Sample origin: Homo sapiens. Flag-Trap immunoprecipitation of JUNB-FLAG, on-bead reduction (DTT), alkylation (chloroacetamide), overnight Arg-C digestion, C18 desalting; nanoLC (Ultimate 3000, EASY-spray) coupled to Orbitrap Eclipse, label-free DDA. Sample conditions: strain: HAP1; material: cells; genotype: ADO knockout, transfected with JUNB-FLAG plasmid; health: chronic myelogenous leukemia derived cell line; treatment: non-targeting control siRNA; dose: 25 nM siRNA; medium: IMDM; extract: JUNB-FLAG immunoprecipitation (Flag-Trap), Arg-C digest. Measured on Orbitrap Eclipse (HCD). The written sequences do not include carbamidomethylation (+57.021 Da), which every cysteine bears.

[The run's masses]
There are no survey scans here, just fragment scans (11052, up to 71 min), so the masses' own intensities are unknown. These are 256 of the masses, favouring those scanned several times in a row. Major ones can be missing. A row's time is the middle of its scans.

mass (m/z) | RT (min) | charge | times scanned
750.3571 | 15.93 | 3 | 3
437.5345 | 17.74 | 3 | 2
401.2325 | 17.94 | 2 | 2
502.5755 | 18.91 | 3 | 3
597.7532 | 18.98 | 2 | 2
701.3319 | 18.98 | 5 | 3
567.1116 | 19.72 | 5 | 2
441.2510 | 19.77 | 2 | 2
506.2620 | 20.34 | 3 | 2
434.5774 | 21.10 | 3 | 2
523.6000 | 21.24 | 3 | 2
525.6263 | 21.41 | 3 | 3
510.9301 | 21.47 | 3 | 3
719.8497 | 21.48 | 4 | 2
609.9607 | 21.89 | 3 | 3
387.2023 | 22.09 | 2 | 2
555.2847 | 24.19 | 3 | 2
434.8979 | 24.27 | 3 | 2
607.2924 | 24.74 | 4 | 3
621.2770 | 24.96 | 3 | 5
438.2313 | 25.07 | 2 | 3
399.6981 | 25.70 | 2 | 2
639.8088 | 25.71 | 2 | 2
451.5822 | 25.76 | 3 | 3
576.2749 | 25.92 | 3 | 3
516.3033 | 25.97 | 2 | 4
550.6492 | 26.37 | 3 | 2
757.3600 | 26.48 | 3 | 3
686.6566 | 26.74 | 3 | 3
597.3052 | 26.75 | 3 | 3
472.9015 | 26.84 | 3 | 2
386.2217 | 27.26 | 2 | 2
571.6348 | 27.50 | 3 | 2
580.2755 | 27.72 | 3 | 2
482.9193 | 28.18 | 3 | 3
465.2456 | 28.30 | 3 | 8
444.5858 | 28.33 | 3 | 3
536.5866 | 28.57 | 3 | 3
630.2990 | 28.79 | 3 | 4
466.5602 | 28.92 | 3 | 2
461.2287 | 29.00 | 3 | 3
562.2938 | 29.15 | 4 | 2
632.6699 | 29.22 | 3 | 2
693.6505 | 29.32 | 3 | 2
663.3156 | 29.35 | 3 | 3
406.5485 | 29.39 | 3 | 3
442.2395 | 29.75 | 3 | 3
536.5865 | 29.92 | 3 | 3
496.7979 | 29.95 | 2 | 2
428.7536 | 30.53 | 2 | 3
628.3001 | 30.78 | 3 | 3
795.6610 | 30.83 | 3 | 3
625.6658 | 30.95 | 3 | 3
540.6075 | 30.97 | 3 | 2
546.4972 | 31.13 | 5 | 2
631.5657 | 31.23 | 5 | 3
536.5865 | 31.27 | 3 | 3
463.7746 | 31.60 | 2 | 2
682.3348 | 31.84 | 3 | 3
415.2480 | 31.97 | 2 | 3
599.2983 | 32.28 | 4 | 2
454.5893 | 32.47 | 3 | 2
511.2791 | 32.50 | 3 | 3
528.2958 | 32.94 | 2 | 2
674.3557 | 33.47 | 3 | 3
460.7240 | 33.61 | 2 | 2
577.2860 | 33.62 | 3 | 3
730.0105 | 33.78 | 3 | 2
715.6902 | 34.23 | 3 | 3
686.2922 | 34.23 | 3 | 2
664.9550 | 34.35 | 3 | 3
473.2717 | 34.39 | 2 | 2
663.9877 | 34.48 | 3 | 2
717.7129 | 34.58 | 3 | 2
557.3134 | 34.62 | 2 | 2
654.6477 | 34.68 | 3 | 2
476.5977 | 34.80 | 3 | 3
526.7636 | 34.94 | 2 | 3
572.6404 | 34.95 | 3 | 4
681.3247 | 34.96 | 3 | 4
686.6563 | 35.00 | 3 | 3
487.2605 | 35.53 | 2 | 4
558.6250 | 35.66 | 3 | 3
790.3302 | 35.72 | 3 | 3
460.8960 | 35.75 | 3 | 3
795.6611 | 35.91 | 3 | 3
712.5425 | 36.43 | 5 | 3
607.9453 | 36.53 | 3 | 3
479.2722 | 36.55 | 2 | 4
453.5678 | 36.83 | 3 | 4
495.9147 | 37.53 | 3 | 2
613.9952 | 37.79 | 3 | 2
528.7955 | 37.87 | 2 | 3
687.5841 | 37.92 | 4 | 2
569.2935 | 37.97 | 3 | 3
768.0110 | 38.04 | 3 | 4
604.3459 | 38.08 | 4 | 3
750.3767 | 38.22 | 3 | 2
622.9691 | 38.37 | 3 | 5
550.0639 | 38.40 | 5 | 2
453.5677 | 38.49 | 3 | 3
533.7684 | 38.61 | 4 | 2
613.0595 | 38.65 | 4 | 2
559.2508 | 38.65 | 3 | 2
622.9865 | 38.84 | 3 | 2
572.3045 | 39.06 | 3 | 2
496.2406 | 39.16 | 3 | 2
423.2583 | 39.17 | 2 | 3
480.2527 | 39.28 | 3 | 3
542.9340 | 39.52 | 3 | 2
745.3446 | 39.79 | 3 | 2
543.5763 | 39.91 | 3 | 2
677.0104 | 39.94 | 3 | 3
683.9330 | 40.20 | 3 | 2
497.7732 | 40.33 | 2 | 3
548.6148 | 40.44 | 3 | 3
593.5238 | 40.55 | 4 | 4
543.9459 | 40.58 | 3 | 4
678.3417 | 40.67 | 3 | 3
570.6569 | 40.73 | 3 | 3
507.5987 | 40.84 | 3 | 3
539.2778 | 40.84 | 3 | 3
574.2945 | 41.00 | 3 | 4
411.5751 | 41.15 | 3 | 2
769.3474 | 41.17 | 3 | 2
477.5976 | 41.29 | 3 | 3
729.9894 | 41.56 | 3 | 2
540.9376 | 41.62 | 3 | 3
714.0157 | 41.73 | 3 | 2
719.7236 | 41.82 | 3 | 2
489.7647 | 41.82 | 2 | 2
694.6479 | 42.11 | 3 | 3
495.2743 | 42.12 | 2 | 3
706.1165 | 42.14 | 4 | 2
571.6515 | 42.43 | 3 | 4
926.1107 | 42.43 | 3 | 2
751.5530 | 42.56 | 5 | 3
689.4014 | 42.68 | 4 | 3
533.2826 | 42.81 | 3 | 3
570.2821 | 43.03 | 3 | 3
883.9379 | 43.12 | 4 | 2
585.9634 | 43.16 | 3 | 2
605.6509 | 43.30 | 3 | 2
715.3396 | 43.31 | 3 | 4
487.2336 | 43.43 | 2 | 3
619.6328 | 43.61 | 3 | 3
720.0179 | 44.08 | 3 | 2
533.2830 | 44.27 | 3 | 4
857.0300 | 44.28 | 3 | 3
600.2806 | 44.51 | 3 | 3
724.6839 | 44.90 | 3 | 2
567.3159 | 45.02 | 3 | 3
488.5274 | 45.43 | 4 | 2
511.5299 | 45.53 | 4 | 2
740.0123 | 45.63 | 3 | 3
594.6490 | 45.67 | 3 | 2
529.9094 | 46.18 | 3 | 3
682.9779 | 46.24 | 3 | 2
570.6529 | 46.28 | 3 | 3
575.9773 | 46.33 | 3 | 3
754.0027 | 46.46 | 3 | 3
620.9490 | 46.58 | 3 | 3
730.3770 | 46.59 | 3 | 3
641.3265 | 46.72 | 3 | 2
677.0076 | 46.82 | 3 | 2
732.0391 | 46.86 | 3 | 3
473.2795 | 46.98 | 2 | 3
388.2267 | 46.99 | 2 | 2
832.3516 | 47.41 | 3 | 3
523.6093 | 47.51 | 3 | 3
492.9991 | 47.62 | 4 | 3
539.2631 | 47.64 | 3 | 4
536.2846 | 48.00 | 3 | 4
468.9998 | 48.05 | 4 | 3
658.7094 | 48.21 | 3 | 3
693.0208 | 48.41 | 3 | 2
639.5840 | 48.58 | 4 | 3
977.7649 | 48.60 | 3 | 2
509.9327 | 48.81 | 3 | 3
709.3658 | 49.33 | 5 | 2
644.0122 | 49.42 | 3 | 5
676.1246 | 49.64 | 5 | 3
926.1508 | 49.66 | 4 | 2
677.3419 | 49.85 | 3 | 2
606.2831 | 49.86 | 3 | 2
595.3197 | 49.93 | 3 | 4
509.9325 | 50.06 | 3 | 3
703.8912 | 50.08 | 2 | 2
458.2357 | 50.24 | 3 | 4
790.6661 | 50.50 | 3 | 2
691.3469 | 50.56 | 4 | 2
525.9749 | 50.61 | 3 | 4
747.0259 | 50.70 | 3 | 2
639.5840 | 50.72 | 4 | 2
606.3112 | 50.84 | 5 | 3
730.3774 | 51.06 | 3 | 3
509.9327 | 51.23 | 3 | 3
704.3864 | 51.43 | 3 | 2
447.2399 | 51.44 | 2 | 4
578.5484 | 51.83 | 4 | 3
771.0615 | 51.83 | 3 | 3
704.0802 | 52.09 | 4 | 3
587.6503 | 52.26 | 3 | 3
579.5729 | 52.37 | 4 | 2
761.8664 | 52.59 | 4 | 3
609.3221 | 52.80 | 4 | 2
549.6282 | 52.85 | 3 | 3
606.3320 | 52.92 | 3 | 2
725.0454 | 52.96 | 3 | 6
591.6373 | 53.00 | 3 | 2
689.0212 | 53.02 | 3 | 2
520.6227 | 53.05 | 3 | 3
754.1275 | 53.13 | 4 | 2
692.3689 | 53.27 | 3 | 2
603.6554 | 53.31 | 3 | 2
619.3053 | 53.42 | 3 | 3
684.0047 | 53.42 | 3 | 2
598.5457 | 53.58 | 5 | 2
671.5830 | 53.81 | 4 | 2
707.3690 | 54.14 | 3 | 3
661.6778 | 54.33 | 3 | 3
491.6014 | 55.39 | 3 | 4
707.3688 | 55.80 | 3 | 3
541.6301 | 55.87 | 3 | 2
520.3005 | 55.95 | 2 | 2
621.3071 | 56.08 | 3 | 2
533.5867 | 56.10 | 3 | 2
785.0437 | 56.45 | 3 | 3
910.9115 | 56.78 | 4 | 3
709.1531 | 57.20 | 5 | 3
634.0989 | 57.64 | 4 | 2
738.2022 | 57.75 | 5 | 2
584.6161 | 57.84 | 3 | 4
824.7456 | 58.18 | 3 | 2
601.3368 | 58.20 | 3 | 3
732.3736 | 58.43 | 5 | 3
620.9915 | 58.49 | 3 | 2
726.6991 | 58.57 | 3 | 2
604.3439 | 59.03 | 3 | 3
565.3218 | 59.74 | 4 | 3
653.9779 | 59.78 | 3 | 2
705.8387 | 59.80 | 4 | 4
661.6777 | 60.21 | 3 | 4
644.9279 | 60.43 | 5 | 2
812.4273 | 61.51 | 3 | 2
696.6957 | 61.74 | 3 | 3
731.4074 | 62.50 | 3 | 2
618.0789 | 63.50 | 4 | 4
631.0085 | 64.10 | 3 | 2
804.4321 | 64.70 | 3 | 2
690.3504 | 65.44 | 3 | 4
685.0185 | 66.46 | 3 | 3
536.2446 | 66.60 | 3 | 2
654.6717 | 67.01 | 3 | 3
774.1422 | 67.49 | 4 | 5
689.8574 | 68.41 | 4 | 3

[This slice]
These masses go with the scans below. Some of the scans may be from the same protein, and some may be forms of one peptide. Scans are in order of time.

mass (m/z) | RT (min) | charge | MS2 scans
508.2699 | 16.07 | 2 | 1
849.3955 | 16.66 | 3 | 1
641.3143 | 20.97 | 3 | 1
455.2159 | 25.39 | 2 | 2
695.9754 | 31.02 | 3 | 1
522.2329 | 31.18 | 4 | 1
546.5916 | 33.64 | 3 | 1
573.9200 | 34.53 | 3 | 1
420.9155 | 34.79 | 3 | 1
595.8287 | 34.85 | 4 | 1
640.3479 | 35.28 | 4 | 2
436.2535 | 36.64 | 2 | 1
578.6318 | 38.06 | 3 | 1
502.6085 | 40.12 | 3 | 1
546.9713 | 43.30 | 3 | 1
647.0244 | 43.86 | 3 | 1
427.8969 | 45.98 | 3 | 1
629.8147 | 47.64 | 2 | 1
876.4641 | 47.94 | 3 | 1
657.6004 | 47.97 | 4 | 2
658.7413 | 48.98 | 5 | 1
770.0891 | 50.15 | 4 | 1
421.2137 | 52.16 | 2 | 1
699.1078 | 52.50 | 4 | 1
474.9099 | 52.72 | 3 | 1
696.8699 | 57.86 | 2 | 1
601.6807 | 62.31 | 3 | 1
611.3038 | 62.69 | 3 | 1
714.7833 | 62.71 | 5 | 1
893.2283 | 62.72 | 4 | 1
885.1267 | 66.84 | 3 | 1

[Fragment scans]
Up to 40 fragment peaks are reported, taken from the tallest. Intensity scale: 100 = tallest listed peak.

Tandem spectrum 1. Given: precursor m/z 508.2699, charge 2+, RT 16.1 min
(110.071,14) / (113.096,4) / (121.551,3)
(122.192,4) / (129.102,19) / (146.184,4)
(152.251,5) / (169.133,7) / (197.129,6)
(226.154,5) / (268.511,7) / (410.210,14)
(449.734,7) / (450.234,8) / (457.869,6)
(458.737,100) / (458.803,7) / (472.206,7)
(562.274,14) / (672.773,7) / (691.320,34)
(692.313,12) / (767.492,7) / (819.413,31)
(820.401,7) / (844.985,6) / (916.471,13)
Peak assignments: y4 at 562.274, y5 +E at 691.320, y6 +K at 819.413, y6^2+ at 410.210, y7 +P at 916.471, y7^2+ at 458.737, b2 +VP at 197.129, y7-H2O^2+ at 449.734, a2 at 169.133, internal PK at 226.154, immonium H at 110.071
Call: VPKEYHSR
P(correct): 99%
Other possibilities: nothing close
Source protein: Alpha-ketoglutarate-dependent dioxygenase alkB homolog 3 (ALKBH3, Q96Q83)

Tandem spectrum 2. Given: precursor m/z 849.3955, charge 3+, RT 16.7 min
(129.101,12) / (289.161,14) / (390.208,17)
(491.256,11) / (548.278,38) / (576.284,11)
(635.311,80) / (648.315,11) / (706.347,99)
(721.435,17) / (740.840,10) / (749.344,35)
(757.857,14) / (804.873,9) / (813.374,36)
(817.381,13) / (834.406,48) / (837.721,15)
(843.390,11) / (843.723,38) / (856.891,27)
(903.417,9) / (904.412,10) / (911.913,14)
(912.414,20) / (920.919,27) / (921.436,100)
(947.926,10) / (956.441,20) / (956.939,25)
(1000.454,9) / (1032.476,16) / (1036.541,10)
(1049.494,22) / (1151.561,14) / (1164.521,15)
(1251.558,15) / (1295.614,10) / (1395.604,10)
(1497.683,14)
Peak assignments: y3 +GGR at 289.161, y4 +T at 390.208, y5 +T at 491.256, y6 +G at 548.278, y7 +S at 635.311, y8 +A at 706.347, y9 +Q at 834.406, y10 +S at 921.436, y11 +Q at 1049.494, y12 +D at 1164.521, y13 +S at 1251.558, y15 +GS at 1395.604, b6 at 721.435, b9 +GEE at 1036.541, b10 +D at 1151.561, b10^2+ at 576.284, b12 +GS at 1295.614, b12^2+ at 648.315, b14 +SD at 1497.683, b14^2+ at 749.344, b15^2+ +Q at 813.374, b16^2+ +S at 856.891, b17^2+ +Q at 920.919, b18^2+ +A at 956.441, y9-NH3 at 817.381, y10-H2O at 903.417, y10-NH3 at 904.412, y11-NH3 at 1032.476, b17-H2O^2+ at 911.913, b17-NH3^2+ at 912.414, b18-NH3^2+ at 947.926, precursor-H2O^3+ at 843.390, precursor-NH3^3+ at 843.723, b18^2+ iso1 at 956.939
Call: KVKHLDGEEDGSSDQSQASGTTGGR
P(correct): 99%
Other possibilities: nothing close
Source protein: Melanoma-associated antigen D2 (MAGED2, Q9UNF1)

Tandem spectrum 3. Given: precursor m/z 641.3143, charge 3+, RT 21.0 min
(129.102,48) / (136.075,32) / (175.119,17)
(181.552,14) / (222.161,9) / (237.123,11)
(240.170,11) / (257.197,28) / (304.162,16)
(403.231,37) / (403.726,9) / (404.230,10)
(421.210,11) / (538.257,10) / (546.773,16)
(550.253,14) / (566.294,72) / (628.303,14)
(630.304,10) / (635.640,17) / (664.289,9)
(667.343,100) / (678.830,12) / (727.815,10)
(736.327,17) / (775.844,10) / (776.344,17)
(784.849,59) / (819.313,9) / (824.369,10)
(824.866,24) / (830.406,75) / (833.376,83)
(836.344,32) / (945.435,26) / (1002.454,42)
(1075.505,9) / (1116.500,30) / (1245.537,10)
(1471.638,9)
Peak assignments: y1 +R at 175.119, y2 +E at 304.162, y3 +V at 403.231, y4 +Y at 566.294, y5 +T at 667.343, y6 +Y at 830.406, y7 +D at 945.435, y8 +G at 1002.454, y9 +N at 1116.500, y10 +E at 1245.537, y12 +PE at 1471.638, y12^2+ at 736.327, y13^2+ +P at 784.849, y14^2+ +P at 833.376, b2 +KK at 257.197, b2^2+ at 129.102, b7^2+ at 403.726, b10^2+ +NGD at 546.773, b11^2+ +Y at 628.303, b12^2+ +T at 678.830, y12-NH3^2+ at 727.815, y13-H2O^2+ at 775.844, y14-H2O^2+ at 824.369, y14-NH3^2+ at 824.866, b2-NH3 at 240.170, b10-NH3 at 1075.505, b10-NH3^2+ at 538.257, precursor-NH3^3+ at 635.640, internal PPPE at 421.210, internal PPPEE at 550.253, immonium Y at 136.075, y13-H2O^2+ iso1 at 776.344
Call: KKPPPEENGDYTYVER
P(correct): 99%
Other possibilities: nothing close
Source protein: Alpha-ketoglutarate-dependent dioxygenase alkB homolog 3 (ALKBH3, Q96Q83)

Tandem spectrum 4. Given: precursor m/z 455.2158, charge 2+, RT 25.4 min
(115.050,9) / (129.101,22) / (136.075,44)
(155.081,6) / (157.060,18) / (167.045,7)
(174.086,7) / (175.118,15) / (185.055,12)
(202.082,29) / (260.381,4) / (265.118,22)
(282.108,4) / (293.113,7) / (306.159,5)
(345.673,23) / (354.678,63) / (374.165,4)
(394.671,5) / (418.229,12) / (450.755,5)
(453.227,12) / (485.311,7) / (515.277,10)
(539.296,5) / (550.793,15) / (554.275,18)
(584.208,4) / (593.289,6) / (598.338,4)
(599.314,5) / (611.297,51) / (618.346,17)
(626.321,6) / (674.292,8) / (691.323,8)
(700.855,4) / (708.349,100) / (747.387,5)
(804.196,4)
Peak assignments: y1 +R at 175.118, y2 +M at 306.159, y3 +F at 453.227, y4 +T at 554.275, y5 +G at 611.297, y6 +P at 708.349, y6^2+ at 354.678, b2 +SN at 202.082, y5-H2O at 593.289, y6-NH3 at 691.323, y6-H2O^2+ at 345.673, b2-NH3 at 185.055, b3-NH3 at 282.108, a2 at 174.086, internal PG at 155.081
Call: SNPGTFMR
P(correct): 99%
Other possibilities: nothing close
Source protein: A-kinase anchor protein 8 (AKAP8, O43823)

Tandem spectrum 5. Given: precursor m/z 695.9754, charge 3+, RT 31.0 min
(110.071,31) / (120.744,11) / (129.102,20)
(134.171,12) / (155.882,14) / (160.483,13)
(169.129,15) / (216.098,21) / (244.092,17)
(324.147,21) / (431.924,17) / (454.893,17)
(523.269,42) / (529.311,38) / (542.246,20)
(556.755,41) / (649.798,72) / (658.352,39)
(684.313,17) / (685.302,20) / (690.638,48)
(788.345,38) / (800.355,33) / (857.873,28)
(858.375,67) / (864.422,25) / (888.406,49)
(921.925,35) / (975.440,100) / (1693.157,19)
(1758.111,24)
Peak assignments: y5 at 529.311, y6 +E at 658.352, y8 +DD at 888.406, y9 +S at 975.440, y10^2+ +H at 556.755, y11^2+ +W at 649.798, y14^2+ +SVD at 800.355, y15^2+ +D at 857.873, y16^2+ +K at 921.925, b2 +NE at 244.092, b7 at 788.345, a2 at 216.098, internal WH at 324.147, immonium H at 110.071
Call: NEKDSVDWHSDDEPSLGR
P(correct): 99%
Other possibilities: nothing close
Source protein: Alpha-ketoglutarate-dependent dioxygenase alkB homolog 3 (ALKBH3, Q96Q83)

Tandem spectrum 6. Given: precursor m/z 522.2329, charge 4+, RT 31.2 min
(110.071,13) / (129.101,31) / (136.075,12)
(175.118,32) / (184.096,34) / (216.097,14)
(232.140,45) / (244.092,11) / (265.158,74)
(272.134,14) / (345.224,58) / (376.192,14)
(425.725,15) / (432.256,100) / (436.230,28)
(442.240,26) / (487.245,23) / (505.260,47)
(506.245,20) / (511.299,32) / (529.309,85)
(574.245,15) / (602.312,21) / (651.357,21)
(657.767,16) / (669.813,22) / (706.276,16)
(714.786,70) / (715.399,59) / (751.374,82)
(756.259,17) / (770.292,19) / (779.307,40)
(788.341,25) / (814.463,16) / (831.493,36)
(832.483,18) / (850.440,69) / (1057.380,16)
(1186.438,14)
The same neutral mass as scan 5, in a different charge state and at about the same time. The peaks in common include that scan's b2, b7 and y5.
Peak assignments: y1 +R at 175.118, y2 +G at 232.140, y3 +L at 345.224, y4 +S at 432.256, y5 +P at 529.309, y5^2+ at 265.158, b2 +NE at 244.092, b5 +KDS at 574.245, b7 +VD at 788.341, b12^2+ at 714.786, b13^2+ +E at 779.307, y5-H2O at 511.299, b12-NH3^2+ at 706.276, a2 at 216.097, immonium H at 110.071
Call: NEKDSVDWHSDDEPSLGR
P(correct): 99%
Other possibilities: nothing close
Source protein: Alpha-ketoglutarate-dependent dioxygenase alkB homolog 3 (ALKBH3, Q96Q83)

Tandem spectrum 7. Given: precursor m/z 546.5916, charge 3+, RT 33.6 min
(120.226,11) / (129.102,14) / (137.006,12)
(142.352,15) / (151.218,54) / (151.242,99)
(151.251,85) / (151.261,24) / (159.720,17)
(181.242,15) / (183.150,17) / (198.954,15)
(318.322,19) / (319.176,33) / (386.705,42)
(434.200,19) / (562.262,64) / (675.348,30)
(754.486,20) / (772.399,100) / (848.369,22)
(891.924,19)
Peak assignments: y3 +GSR at 319.176, y4 +D at 434.200, y5 +Q at 562.262, y6 +L at 675.348, y7 +P at 772.399, y7^2+ at 386.705, b8-H2O at 848.369
Call: TPMYGSQTPLQDGSR
P(correct): 90%
Other possibilities: nothing close
Source protein: Transcription elongation factor SPT5 (SUPT5H, O00267)

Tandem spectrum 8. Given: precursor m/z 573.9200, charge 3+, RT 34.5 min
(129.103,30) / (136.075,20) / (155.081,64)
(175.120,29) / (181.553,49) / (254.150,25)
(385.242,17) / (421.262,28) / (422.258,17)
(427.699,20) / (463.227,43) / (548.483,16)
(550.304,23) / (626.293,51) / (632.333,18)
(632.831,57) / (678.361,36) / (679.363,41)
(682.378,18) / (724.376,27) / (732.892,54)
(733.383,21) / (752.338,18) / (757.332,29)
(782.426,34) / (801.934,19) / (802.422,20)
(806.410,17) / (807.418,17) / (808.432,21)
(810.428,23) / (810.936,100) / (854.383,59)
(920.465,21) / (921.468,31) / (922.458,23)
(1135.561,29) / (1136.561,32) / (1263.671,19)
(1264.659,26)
Peak assignments: y1 +R at 175.120, y5 at 463.227, y6 +Y at 626.293, y7 +M at 757.332, y8 +P at 854.383, y8^2+ at 427.699, immonium Y at 136.075
Call: TPMYGSQTPMYGSGSR
P(correct): 90%
Other possibilities: nothing close
Source protein: Transcription elongation factor SPT5 (SUPT5H, O00267)
Likely interfering peptide: PGVTVKDVNQQEFVR, 3+, precursor 572.64. Ions: b2 at 155.081, b3 at 254.150, y4 at 550.304, y5 at 678.361, y7 at 920.465

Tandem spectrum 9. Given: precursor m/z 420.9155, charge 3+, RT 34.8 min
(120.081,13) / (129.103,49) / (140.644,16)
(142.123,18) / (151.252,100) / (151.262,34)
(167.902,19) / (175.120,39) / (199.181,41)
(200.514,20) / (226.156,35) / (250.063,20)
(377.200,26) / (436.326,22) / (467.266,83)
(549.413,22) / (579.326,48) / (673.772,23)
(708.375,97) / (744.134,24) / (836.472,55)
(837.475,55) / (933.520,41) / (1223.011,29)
Peak assignments: y1 +R at 175.120, y4 +YLQ at 579.326, y5 +E at 708.375, y6 +K at 836.472, y7 +P at 933.520, y7^2+ at 467.266, a2 at 199.181, internal PK at 226.156, y6 iso1 at 837.475
Call: ILTPKEYLQR
P(correct): 99%
Other possibilities: nothing close
Source protein: Retroelement silencing factor 1 (RESF1, Q9HCM1)

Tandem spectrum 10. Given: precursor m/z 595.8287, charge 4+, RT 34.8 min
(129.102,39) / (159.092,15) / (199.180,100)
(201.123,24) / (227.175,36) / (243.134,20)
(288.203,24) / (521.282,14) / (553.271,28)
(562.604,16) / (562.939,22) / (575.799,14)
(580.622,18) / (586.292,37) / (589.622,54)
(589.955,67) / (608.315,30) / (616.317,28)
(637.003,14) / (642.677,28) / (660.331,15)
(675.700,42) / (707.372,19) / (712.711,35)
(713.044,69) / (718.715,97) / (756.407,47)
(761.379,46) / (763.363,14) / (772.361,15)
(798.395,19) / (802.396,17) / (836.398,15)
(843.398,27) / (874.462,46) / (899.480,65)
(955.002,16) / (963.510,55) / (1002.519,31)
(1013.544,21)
Peak assignments: y2 +IR at 288.203, y5 +ENE at 660.331, y6 +T at 761.379, y7 +L at 874.462, y8 +Q at 1002.519, y10^2+ +NV at 608.315, y16^2+ at 899.480, y17^2+ +Q at 963.510, y17^3+ at 642.677, y18^3+ +V at 675.700, y19^3+ +E at 718.715, y20^3+ +L at 756.407, b2 +LL at 227.175, y17-NH3^2+ at 955.002, a2 at 199.180, internal LE at 243.134
Call: LLEVQGSRPGKNVQLTENEIR
P(correct): 99%
Other possibilities: nothing close
Source protein: Serine/threonine-protein phosphatase PP1-alpha catalytic subunit (PPP1CA, P62136)

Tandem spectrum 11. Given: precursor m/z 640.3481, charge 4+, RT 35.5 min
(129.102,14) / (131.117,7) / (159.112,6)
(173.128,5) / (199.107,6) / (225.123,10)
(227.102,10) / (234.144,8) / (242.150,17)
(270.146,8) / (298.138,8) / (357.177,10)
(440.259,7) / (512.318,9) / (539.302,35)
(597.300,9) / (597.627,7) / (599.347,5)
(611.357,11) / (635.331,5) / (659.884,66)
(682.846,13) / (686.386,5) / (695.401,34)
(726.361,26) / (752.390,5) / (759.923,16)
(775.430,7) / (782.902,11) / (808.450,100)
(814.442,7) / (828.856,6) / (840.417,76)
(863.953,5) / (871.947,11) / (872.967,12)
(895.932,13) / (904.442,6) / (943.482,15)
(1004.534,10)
Peak assignments: y11^2+ at 611.357, y12^2+ +P at 659.884, y12^3+ at 440.259, y13^2+ +A at 695.401, y14^2+ +E at 759.923, y15^2+ +P at 808.450, y15^3+ at 539.302, y16^2+ +E at 872.967, b5 at 512.318, b6 +S at 599.347, b7 +S at 686.386, b8 +Q at 814.442, b9 +E at 943.482, internal EP-CO at 199.107, internal EP at 227.102, internal LQ at 242.150, internal PEA at 298.138
Call: AAKLQSSQEPEAPPPRDVALLQGR
P(correct): 90%
Other possibilities: nothing close
Source protein: Melanoma-associated antigen D2 (MAGED2, Q9UNF1)

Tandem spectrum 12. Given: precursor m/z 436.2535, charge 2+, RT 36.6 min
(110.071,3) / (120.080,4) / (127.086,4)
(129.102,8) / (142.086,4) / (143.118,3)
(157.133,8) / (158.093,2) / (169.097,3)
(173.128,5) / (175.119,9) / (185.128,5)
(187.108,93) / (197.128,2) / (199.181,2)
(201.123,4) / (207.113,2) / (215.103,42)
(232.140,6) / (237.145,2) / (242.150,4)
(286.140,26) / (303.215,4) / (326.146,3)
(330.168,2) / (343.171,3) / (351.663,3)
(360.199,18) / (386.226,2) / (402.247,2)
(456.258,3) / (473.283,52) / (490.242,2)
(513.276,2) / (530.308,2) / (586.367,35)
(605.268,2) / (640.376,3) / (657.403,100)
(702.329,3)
Peak assignments: y1 +R at 175.119, y2 +G at 232.140, y3 +Q at 360.199, y4 +L at 473.283, y4^2+ at 237.145, y5 +L at 586.367, y6 +A at 657.403, b2 +DV at 215.103, b3 +A at 286.140, y1-NH3 at 158.093, y3-NH3 at 343.171, y4-NH3 at 456.258, a2 at 187.108, internal AL-CO at 157.133, internal AL at 185.128, internal LQ at 242.150
Call: DVALLQGR
P(correct): 99%
Other possibilities: nothing close
Source protein: Melanoma-associated antigen D2 (MAGED2, Q9UNF1)

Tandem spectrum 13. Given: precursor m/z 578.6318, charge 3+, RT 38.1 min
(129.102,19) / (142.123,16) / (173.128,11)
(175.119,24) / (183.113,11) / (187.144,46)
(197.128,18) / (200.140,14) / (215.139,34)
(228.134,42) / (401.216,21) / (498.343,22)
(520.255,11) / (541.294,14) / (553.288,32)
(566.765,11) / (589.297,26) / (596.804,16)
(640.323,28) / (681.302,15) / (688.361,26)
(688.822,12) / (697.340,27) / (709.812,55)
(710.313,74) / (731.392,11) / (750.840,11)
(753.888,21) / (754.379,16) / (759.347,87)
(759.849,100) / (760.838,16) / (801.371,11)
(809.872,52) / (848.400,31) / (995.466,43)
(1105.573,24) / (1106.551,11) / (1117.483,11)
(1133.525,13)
Peak assignments: y1 +R at 175.119, y4 +PLL at 498.343, y9 at 1105.573, y9^2+ at 553.288, y10^2+ +S at 596.804, y11^2+ +S at 640.323, y12^2+ +N at 697.340, y13^2+ +I at 753.888, b2 +LN at 228.134, y12-NH3^2+ at 688.822, a2 at 200.140
Call: LNINSSPDEHEPLLR
P(correct): 99%
Other possibilities: nothing close
Source protein: Bone morphogenetic protein receptor type-2 (BMPR2, Q13873)
Likely interfering peptide: ITVGNDHFCVSTPER, 3+, precursor 577.94. Ions: b2 at 215.139, y3 at 401.216, y5 at 589.297, y6 at 688.361, y7 at 848.400, y8 at 995.466

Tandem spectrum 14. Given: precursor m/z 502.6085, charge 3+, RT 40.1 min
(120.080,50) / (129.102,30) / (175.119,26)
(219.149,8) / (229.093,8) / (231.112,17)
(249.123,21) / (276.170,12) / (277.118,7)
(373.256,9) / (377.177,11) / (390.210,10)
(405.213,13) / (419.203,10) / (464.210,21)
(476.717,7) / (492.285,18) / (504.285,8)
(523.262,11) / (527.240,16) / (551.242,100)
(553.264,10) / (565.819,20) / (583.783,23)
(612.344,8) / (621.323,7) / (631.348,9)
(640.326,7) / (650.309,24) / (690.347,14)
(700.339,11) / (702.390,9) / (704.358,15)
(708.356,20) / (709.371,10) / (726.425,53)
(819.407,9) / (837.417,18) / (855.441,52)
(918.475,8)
Peak assignments: y1 +R at 175.119, y3 +VV at 373.256, y6 +PQQ at 726.425, y8^2+ +KE at 492.285, y9^2+ +F at 565.819, b2 +EF at 277.118, y5-NH3 at 612.344, a2 at 249.123, internal FKE at 405.213, internal VFKE at 504.285, immonium F at 120.080
Call: EFVFKEPQQVVR
P(correct): 99%
Other possibilities: nothing close
Source protein: Alpha-ketoglutarate-dependent dioxygenase alkB homolog 3 (ALKBH3, Q96Q83)
Likely interfering peptide: KSLYESFVSSSDR, 3+, precursor 502.25. Ions: y3 at 377.177, y4 at 464.210, y5 at 551.242, b5 at 621.323, y6 at 650.309, b6 at 708.356

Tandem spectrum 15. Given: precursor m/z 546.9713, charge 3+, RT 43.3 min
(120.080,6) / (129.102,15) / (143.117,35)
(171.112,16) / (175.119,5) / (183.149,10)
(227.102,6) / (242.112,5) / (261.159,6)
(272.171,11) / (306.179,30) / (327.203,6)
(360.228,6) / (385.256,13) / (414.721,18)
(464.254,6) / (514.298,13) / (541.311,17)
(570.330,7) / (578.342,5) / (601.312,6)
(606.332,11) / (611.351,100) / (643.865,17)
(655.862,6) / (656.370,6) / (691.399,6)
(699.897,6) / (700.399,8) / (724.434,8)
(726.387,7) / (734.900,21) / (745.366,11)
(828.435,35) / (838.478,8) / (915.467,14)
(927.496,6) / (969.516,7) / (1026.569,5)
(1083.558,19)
Peak assignments: y1 +R at 175.119, y2 +P at 272.171, y3 +I at 385.256, y4 +E at 514.298, y5 +P at 611.351, y5^2+ at 306.179, y6 +L at 724.434, y7 +N at 838.478, y8 +M at 969.516, y9 +N at 1083.558, y10^2+ +K at 606.332, y11^2+ +V at 655.862, y13^2+ +SA at 734.900, b2 +AV at 171.112, b9 at 915.467, y13-NH3^2+ at 726.387, a2 at 143.117, internal PE at 227.102
Call: AVSAVKNMNLPEIPR
P(correct): 99%
Other possibilities: nothing close
Source protein: AP-3 complex subunit sigma-1 (AP3S1, Q92572)

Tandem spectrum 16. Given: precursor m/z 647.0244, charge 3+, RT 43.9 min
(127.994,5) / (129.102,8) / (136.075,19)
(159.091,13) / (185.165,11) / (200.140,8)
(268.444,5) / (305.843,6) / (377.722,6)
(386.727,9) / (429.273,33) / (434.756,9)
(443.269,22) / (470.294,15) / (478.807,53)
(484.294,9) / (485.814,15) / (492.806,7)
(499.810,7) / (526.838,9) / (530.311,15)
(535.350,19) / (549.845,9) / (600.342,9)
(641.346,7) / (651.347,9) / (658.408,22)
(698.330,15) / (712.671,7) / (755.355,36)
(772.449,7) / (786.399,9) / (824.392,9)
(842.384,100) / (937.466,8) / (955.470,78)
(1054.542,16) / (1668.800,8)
Peak assignments: y6 at 698.330, y7 +G at 755.355, y8 +S at 842.384, y9 +L at 955.470, y10 +V at 1054.542, y12^2+ +NI at 641.346, b4 at 530.311, b5 +K at 658.408, b6 +N at 772.449, b6^2+ at 386.727, b7^2+ +I at 443.269, b8^2+ +V at 492.806, y9-H2O at 937.466, b6-H2O^2+ at 377.722, b7-NH3^2+ at 434.756, b8-NH3^2+ at 484.294, immonium Y at 136.075
Call: RPLYKNIVLSGGSTMFR
P(correct): 99%
Other possibilities: nothing close
Source protein: Actin-related protein 3 (ACTR3, P61158)

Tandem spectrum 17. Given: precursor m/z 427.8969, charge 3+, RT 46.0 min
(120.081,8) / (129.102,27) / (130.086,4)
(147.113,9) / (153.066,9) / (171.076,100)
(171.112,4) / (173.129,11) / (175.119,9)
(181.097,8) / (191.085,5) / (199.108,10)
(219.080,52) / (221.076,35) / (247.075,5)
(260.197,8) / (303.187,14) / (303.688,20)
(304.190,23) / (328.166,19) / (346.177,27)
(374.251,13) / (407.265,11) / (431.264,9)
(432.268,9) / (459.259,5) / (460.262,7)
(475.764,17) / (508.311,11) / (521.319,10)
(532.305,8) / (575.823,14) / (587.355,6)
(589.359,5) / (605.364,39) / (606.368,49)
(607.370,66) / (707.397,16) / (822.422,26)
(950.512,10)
Peak assignments: y1 +R at 175.119, y3 +AK at 374.251, y4 +F at 521.319, y5 +W at 707.397, y6 +D at 822.422, y7 +K at 950.512, y7^2+ at 475.764, y8^2+ +L at 532.305, y9^2+ +S at 575.823, b2 +MS at 219.080, b4 +LK at 460.262, a2 at 191.085, immonium F at 120.081
Call: MSLKDWFAKR
P(correct): 99%
Other possibilities: nothing close
Source protein: Transcription elongation factor SPT5 (SUPT5H, O00267)

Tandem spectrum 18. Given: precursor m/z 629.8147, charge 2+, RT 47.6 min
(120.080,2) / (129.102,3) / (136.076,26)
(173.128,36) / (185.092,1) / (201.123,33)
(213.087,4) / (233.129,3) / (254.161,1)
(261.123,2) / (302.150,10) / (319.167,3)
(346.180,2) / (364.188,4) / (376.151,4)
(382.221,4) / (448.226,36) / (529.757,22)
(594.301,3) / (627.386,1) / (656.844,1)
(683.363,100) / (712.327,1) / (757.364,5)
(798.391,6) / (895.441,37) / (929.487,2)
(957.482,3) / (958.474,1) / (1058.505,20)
Peak assignments: y2 +PW at 302.150, y6 at 683.363, y7 +D at 798.391, y8 +P at 895.441, y8^2+ at 448.226, y9 +Y at 1058.505, y9^2+ at 529.757, b2 +TV at 201.123, b3 +Y at 364.188, b9 at 957.482, b3-H2O at 346.180, a2 at 173.128, a9 at 929.487, internal PD-CO at 185.092, internal PD at 213.087, internal YP-CO at 233.129, internal PR at 254.161, internal YP at 261.123, internal YPD at 376.151, internal PRGA at 382.221, internal PDPRGA at 594.301, immonium Y at 136.076
Call: TVYPDPRGAPW
P(correct): 98%
Other possibilities: nothing close
Source protein: Alpha-ketoglutarate-dependent dioxygenase alkB homolog 3 (ALKBH3, Q96Q83)

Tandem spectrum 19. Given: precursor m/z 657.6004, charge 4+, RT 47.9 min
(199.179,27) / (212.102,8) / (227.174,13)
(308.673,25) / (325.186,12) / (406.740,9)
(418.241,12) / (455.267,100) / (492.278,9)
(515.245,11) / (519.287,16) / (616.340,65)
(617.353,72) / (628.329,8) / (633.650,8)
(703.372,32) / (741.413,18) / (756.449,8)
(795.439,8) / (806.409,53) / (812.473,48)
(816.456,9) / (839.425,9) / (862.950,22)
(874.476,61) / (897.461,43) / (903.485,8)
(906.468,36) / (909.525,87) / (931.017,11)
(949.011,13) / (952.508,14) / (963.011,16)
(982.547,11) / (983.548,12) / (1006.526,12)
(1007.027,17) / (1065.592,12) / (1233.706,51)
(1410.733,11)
Peak assignments: y4 at 418.241, y5 +T at 519.287, y6 +P at 616.340, y6^2+ at 308.673, y7 +S at 703.372, y8 +L at 816.456, y9 +S at 903.485, b14^2+ at 806.409, b15^2+ +I at 862.950, b16^2+ +S at 906.468, b17^2+ +L at 963.011, b18^2+ +S at 1006.526, b16-H2O^2+ at 897.461, b18^2+ iso1 at 1007.027
Call: APEPRVIDREGVYEISLSPTGVSR
P(correct): 90%
Other possibilities: nothing close
Source protein: Alpha-ketoglutarate-dependent dioxygenase alkB homolog 3 (ALKBH3, Q96Q83)

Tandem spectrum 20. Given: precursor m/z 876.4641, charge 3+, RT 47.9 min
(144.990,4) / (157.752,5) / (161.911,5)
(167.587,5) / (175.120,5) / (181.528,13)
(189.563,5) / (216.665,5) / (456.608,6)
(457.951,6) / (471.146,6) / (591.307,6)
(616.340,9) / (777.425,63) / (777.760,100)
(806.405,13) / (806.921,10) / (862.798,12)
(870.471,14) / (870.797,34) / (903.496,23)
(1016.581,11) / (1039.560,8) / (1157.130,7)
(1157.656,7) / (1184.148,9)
Peak assignments: y1 +R at 175.120, y6 at 616.340, y9 +SLS at 903.496, y10 +I at 1016.581, y21^3+ at 777.425, y21-NH3^2+ at 1157.130, precursor-H2O^3+ at 870.471, precursor-NH3^3+ at 870.797, y21^3+ iso1 at 777.760
Call: APEPRVIDREGVYEISLSPTGVSR
P(correct): 60%
Other possibilities: nothing close
Source protein: Alpha-ketoglutarate-dependent dioxygenase alkB homolog 3 (ALKBH3, Q96Q83), if the peptide is right

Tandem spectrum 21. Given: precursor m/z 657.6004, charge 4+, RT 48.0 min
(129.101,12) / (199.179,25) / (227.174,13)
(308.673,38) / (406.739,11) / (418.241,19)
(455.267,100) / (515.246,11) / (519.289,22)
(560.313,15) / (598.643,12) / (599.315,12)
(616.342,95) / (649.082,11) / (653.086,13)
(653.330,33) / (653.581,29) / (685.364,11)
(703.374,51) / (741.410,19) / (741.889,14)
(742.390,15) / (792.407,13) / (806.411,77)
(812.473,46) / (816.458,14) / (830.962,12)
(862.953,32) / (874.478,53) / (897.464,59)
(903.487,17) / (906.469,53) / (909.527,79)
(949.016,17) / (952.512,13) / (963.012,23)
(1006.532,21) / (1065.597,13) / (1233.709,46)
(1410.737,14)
Same precursor as scan 19 and at about the same time. Shared peaks include scan 19's b18^2+, y4, y5, y6, y6^2+, y7, y8 and y9.
Peak assignments: y4 at 418.241, y5 +T at 519.289, y6 +P at 616.342, y6^2+ at 308.673, y7 +S at 703.374, y8 +L at 816.458, y9 +S at 903.487, b13^2+ at 741.889, b14^2+ +E at 806.411, b15^2+ +I at 862.953, b16^2+ +S at 906.469, b17^2+ +L at 963.012, b18^2+ +S at 1006.532, y6-NH3 at 599.315, y7-H2O at 685.364, b16-H2O^2+ at 897.464, b13^2+ iso1 at 742.390
Call: APEPRVIDREGVYEISLSPTGVSR
P(correct): 90%
Other possibilities: nothing close
Source protein: Alpha-ketoglutarate-dependent dioxygenase alkB homolog 3 (ALKBH3, Q96Q83)

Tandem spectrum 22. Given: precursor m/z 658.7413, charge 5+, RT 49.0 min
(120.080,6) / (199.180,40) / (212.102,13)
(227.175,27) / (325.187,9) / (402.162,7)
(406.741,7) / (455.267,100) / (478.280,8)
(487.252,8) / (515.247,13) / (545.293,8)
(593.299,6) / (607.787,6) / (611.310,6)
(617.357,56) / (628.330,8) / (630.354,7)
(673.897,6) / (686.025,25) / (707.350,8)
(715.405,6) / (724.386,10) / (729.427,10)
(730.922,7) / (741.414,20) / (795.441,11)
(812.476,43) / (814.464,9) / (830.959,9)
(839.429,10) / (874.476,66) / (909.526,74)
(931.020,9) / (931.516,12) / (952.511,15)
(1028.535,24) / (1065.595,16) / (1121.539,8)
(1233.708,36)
Peak assignments: y6 at 630.354, y7 +V at 729.427, y19^2+ at 1028.535, y19^3+ at 686.025, b10 at 1121.539, immonium F at 120.080
Call: LSTGREAVCFIPGEGHTLQEHQIVLVEGGR
P(correct): 60%
Other possibilities: nothing close
Source protein: Small ribosomal subunit protein uS12m (MRPS12, O15235), if the peptide is right
Likely interfering peptide: ILSAENIPNLPPGGGLAGKR, 3+, precursor 658.71. Ions: b2 at 227.175, b6 at 628.330, b7 at 741.414, y9 at 812.476, y10 at 909.526, b9 at 952.511, b10 at 1065.595, y13 at 1233.708

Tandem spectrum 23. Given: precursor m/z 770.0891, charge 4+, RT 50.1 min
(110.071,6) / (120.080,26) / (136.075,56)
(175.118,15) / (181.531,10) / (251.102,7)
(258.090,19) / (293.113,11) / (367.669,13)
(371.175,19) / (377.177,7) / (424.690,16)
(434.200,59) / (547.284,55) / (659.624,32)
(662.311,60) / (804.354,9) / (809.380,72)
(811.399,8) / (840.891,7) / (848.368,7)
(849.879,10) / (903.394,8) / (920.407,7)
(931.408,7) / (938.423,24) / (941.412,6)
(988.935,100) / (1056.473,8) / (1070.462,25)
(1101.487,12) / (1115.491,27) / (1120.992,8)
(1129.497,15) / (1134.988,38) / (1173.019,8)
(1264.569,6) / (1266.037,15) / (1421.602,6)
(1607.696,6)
Peak assignments: y1 +R at 175.118, y3 +SD at 377.177, y4 +G at 434.200, y5 +L at 547.284, y6 +D at 662.311, y7 +F at 809.380, y8 +E at 938.423, y9 +Y at 1101.487, y18^2+ at 1115.491, b2 +PC at 258.090, b3 +L at 371.175, b6^2+ +PEH at 367.669, b7 +N at 848.368, b7^2+ at 424.690, b16^2+ at 988.935, b16^3+ at 659.624, b17^2+ +Y at 1070.462, b18^2+ +E at 1134.988, b20^2+ +FD at 1266.037, y8-H2O at 920.407, b14-H2O^2+ at 840.891, internal SY at 251.102, internal YE at 293.113, immonium H at 110.071, immonium F at 120.080, immonium Y at 136.075
Call: PCLPEHNPYRPSYSYDYEFDLGSDR
P(correct): 99%
Other possibilities: nothing close
Source protein: A-kinase anchor protein 8 (AKAP8, O43823)

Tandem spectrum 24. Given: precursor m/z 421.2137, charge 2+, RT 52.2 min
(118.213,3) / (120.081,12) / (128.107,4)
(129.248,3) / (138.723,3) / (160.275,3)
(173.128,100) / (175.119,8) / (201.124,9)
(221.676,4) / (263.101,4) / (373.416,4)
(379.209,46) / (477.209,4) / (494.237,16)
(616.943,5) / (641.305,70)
Peak assignments: y1 +R at 175.119, y3 +GF at 379.209, y4 +D at 494.237, y5 +F at 641.305, b2 +SI at 201.124, y4-NH3 at 477.209, a2 at 173.128, internal FD at 263.101, immonium F at 120.081
Call: SIFDGFR
P(correct): 99%
Other possibilities: nothing close
Source protein: UBX domain-containing protein 7 (UBXN7, O94888)

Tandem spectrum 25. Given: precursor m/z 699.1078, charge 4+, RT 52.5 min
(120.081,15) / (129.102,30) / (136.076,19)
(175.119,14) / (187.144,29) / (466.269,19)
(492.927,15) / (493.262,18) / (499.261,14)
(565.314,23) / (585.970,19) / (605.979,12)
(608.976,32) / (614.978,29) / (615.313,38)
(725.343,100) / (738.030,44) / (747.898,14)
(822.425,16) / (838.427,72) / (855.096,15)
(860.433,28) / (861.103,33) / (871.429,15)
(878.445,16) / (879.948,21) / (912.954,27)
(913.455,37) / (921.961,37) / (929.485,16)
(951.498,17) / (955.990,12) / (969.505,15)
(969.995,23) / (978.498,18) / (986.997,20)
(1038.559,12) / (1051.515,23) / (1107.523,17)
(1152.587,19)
Peak assignments: y1 +R at 175.119, y4 +NLY at 565.314, y5 +C at 725.343, y6 +L at 838.427, y7 +L at 951.498, y8 +S at 1038.559, y9 +N at 1152.587, y21^3+ at 860.433, b13^2+ at 747.898, b15^2+ +FN at 878.445, b15^3+ at 585.970, b16^2+ +S at 921.961, b16^3+ at 614.978, b17^2+ +L at 978.498, b16-H2O^2+ at 912.954, b16-NH3^2+ at 913.455, b17-H2O^2+ at 969.505, b17-NH3^2+ at 969.995, a2 at 187.144, immonium F at 120.081, immonium Y at 136.076, b16^3+ iso1 at 615.313
Call: TLKNRIEENTGHTFNSLLCNLYR
P(correct): 90%
Other possibilities: nothing close
Source protein: Alpha-ketoglutarate-dependent dioxygenase alkB homolog 3 (ALKBH3, Q96Q83)

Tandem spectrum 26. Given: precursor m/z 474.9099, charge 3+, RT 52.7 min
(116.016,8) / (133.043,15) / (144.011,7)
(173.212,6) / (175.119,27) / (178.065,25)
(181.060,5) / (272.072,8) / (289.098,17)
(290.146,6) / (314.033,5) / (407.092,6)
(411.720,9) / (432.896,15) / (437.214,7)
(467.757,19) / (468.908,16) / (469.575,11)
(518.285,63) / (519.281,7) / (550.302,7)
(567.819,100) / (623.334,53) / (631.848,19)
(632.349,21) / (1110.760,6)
Peak assignments: y1 +R at 175.119, y2 +D at 290.146, y3 +F at 437.214, y4 +L at 550.302, y7^2+ +LRD at 467.757, y8^2+ +T at 518.285, y9^2+ +V at 567.819, y10^2+ +Q at 631.848, b2 +CQ at 289.098, y10-NH3^2+ at 623.334, b2-NH3 at 272.072, a1 at 133.043, precursor-H2O^3+ at 468.908, y10^2+ iso1 at 632.349
Call: CQVTLRDLFDR
P(correct): 99%
Other possibilities: nothing close
Source protein: Prolactin (PRL, P01236)

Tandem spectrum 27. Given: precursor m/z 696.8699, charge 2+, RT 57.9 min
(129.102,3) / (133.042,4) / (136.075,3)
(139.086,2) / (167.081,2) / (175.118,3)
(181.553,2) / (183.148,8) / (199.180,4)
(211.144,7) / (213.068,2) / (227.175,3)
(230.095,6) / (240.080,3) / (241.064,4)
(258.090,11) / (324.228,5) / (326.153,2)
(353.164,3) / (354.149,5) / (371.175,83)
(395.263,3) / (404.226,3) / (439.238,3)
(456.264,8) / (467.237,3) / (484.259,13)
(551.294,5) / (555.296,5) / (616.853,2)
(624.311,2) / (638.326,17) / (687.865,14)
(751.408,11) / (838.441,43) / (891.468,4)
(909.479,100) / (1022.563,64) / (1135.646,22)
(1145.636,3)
Peak assignments: y1 +R at 175.118, y4 +GAT at 404.226, y5 +F at 551.294, y6 +S at 638.326, y7 +L at 751.408, y8 +S at 838.441, y9 +A at 909.479, y10 +I at 1022.563, y11 +I at 1135.646, y12^2+ +P at 616.853, b2 +CP at 258.090, b3 +I at 371.175, b4 +I at 484.259, b5 +A at 555.296, y9-H2O at 891.468, b2-H2O at 240.080, b3-H2O at 353.164, b6-H2O at 624.311, a1 at 133.042, a2 at 230.095, a4 at 456.264, precursor-H2O^2+ at 687.865, internal PI-CO at 183.148, internal II-CO at 199.180, internal PI at 211.144, internal II at 227.175, internal PII at 324.228, internal PIIA at 395.263
Call: CPIIASLSFGATR
P(correct): 99%
Other possibilities: nothing close
Source protein: Alpha-ketoglutarate-dependent dioxygenase alkB homolog 3 (ALKBH3, Q96Q83)

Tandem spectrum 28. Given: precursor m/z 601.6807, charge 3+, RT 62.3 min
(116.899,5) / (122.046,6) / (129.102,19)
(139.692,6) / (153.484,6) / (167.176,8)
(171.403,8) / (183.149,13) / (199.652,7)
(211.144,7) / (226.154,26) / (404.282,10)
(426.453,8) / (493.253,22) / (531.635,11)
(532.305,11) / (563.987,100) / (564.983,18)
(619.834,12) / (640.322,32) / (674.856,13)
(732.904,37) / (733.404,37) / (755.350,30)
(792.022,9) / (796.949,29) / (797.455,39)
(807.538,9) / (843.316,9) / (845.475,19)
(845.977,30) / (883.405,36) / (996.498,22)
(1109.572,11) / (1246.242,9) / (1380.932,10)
Peak assignments: y4 at 493.253, y5 +F at 640.322, y6 +D at 755.350, y7 +Q at 883.405, y8 +L at 996.498, y9 +L at 1109.572, y12^2+ +VQK at 732.904, y13^2+ +K at 796.949, y13^3+ at 531.635, y14^2+ +P at 845.475, y14^3+ at 563.987, b2 +IP at 211.144, b7 at 807.538, b7^2+ at 404.282, y11-NH3^2+ at 674.856, a2 at 183.149, internal PK at 226.154, y12^2+ iso1 at 733.404, y13^2+ iso1 at 797.455, y14^2+ iso1 at 845.977
Call: IPKVQKLLQDFFNGR
P(correct): 99%
Other possibilities: nothing close
Source protein: Heat shock 70 kDa protein 1A (HSPA1A, P0DMV8)

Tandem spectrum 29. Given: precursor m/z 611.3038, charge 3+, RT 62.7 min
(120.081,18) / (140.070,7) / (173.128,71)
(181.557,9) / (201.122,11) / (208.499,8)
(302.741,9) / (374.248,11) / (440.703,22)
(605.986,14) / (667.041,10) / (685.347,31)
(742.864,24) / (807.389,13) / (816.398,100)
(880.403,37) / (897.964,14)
Peak assignments: y11^2+ at 685.347, y12^2+ +D at 742.864, y13^2+ +F at 816.398, b2 +SI at 201.122, y13-H2O^2+ at 807.389, a2 at 173.128, immonium F at 120.081
Call: SIFDGFRDFQTETIR
P(correct): 60%
Other possibilities: nothing close
Source protein: UBX domain-containing protein 7 (UBXN7, O94888), if the peptide is right

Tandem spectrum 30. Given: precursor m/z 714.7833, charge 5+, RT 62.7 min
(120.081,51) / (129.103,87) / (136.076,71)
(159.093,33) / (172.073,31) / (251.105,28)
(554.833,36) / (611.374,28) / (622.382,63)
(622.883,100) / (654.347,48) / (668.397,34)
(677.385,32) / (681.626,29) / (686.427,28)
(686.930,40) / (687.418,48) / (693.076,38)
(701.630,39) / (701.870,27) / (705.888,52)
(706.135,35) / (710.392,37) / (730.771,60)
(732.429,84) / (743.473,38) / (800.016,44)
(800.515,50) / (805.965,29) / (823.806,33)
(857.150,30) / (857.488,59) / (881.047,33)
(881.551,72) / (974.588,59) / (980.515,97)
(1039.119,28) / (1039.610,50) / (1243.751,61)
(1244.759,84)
Peak assignments: y17^2+ at 980.515, b10^2+ at 554.833, b11^2+ +L at 611.374, b12^2+ +N at 668.397, b13^2+ +Q at 732.429, b14^2+ +F at 805.965, immonium F at 120.081
Call: KLSQERPGVLLNQFPCENLLTVKDCLASIAR
P(correct): 60%
Other possibilities: nothing close
Source protein: Tubulin--tyrosine ligase-like protein 12 (TTLL12, Q14166), if the peptide is right

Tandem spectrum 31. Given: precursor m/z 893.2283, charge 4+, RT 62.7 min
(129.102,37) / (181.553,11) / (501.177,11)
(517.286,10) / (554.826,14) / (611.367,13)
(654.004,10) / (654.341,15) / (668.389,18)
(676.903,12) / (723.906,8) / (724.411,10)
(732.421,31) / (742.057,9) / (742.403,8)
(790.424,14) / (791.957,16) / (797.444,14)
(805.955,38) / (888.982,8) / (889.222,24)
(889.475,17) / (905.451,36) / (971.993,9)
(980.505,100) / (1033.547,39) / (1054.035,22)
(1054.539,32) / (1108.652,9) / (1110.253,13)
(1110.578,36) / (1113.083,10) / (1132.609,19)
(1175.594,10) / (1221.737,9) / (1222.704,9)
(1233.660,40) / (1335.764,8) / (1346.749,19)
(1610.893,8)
Peak assignments: y7 at 790.424, y8 +D at 905.451, y9 +K at 1033.547, y10 +V at 1132.609, y11 +T at 1233.660, y12 +L at 1346.749, y17^2+ at 980.505, y17^3+ at 654.004, y18^2+ +F at 1054.035, y29^3+ at 1110.253, b10 at 1108.652, b10^2+ at 554.826, b11 +L at 1221.737, b11^2+ at 611.367, b12 +N at 1335.764, b12^2+ at 668.389, b13^2+ +Q at 732.421, b14 +F at 1610.893, b14^2+ at 805.955, b19^3+ at 742.057, y17-NH3^2+ at 971.993, b6-H2O at 724.411, b13-NH3^2+ at 723.906, b14-NH3^2+ at 797.444, precursor-NH3^4+ at 888.982, internal PCEN at 501.177, y17^3+ iso1 at 654.341, y18^2+ iso1 at 1054.539, y29^3+ iso1 at 1110.578
Call: KLSQERPGVLLNQFPCENLLTVKDCLASIAR
P(correct): 90%
Other possibilities: nothing close
Source protein: Tubulin--tyrosine ligase-like protein 12 (TTLL12, Q14166)

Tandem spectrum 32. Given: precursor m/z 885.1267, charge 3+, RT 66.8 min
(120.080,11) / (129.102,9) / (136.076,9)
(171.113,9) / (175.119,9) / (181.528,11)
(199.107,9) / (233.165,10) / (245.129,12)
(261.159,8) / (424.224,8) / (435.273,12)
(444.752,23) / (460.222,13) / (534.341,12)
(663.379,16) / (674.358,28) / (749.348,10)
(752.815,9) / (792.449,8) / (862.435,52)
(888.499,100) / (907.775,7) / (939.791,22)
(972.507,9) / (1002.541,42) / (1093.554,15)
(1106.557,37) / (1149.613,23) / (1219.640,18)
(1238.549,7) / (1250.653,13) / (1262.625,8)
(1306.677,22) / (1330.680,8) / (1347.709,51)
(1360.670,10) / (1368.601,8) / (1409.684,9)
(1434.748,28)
Peak assignments: y1 +R at 175.119, y3 +FI at 435.273, y4 +V at 534.341, y5 +E at 663.379, y7 +PQ at 888.499, y7^2+ at 444.752, y8 +N at 1002.541, y9 +F at 1149.613, y10 +T at 1250.653, y11 +P at 1347.709, y11^2+ at 674.358, y12 +S at 1434.748, b6 at 749.348, b7 +I at 862.435, b9 +PF at 1106.557, b10 +L at 1219.640, b11 +S at 1306.677, y11-NH3 at 1330.680, internal PT-CO at 171.113, internal PT at 199.107, internal FL-CO at 233.165, internal PF at 245.129, internal FL at 261.159, internal PTFN at 460.222, immonium F at 120.080, immonium Y at 136.076
Call: KNYVEDIPFLSPTFNPQEVFIR
P(correct): 99%
Other possibilities: nothing close
Source protein: Lysophosphatidic acid phosphatase type 6 (ACP6, Q9NPH0)

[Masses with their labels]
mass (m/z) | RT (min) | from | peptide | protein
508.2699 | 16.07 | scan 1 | VPKEYHSR | ALKBH3
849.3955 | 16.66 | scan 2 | KVKHLDGEEDGSSDQSQASGTTGGR | MAGED2
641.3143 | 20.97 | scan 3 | KKPPPEENGDYTYVER | ALKBH3
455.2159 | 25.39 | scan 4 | SNPGTFMR | AKAP8
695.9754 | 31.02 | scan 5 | NEKDSVDWHSDDEPSLGR | ALKBH3
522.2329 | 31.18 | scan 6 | NEKDSVDWHSDDEPSLGR | ALKBH3
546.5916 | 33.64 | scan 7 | TPMYGSQTPLQDGSR | SUPT5H
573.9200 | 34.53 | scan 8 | TPMYGSQTPMYGSGSR | SUPT5H
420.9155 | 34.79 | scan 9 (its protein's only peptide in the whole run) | ILTPKEYLQR | RESF1 (rests on one peptide)
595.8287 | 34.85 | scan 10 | LLEVQGSRPGKNVQLTENEIR | PPP1CA
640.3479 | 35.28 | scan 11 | AAKLQSSQEPEAPPPRDVALLQGR | MAGED2
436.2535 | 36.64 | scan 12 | DVALLQGR | MAGED2
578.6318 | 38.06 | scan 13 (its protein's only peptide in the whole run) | LNINSSPDEHEPLLR | BMPR2 (rests on one peptide)
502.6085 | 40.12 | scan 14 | EFVFKEPQQVVR | ALKBH3
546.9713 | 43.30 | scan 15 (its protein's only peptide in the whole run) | AVSAVKNMNLPEIPR | AP3S1 (rests on one peptide)
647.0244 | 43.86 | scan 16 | RPLYKNIVLSGGSTMFR | ACTR3
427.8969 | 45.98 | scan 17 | MSLKDWFAKR | SUPT5H
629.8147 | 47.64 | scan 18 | TVYPDPRGAPW | ALKBH3
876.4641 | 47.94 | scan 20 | APEPRVIDREGVYEISLSPTGVSR (uncertain) | ALKBH3, if the peptide is right
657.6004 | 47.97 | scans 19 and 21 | APEPRVIDREGVYEISLSPTGVSR | ALKBH3
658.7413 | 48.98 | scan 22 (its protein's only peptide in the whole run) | LSTGREAVCFIPGEGHTLQEHQIVLVEGGR (uncertain) | MRPS12, if the peptide is right (rests on one peptide)
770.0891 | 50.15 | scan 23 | PCLPEHNPYRPSYSYDYEFDLGSDR | AKAP8
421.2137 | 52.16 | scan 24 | SIFDGFR | UBXN7
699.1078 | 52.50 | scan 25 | TLKNRIEENTGHTFNSLLCNLYR | ALKBH3
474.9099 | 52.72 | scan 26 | CQVTLRDLFDR | PRL
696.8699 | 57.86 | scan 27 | CPIIASLSFGATR | ALKBH3
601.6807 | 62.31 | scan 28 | IPKVQKLLQDFFNGR | HSPA1A
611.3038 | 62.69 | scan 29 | SIFDGFRDFQTETIR (uncertain) | UBXN7, if the peptide is right
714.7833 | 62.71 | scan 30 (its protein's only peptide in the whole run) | KLSQERPGVLLNQFPCENLLTVKDCLASIAR (uncertain) | TTLL12, if the peptide is right (rests on one peptide)
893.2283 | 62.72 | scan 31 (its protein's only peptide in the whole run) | KLSQERPGVLLNQFPCENLLTVKDCLASIAR | TTLL12 (rests on one peptide)
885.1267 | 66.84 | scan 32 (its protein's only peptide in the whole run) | KNYVEDIPFLSPTFNPQEVFIR | ACP6 (rests on one peptide)

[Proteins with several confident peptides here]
- Scans 1, 3, 5, 6, 14, 18, 19, 21, 25 and 27: 8 peptides of Alpha-ketoglutarate-dependent dioxygenase alkB homolog 3 (ALKBH3, Q96Q83). These scans cover residues 53-64, 66-89, 160-213, 219-234, 259-266 and 276-286 of its 286 residues. Scan 20 may belong here too.
- Scans 2, 11 and 12: 3 peptides of Melanoma-associated antigen D2 (MAGED2, Q9UNF1). These scans cover residues 179-203 and 259-282 of its 606 residues.
- Scans 4 and 23: 2 peptides of A-kinase anchor protein 8 (AKAP8, O43823). These scans cover residues 138-162 and 199-206 of its 692 residues.
- Scans 7, 8 and 17: 3 peptides of Transcription elongation factor SPT5 (SUPT5H, O00267). These scans cover residues 320-329 and 768-798 of its 1087 residues.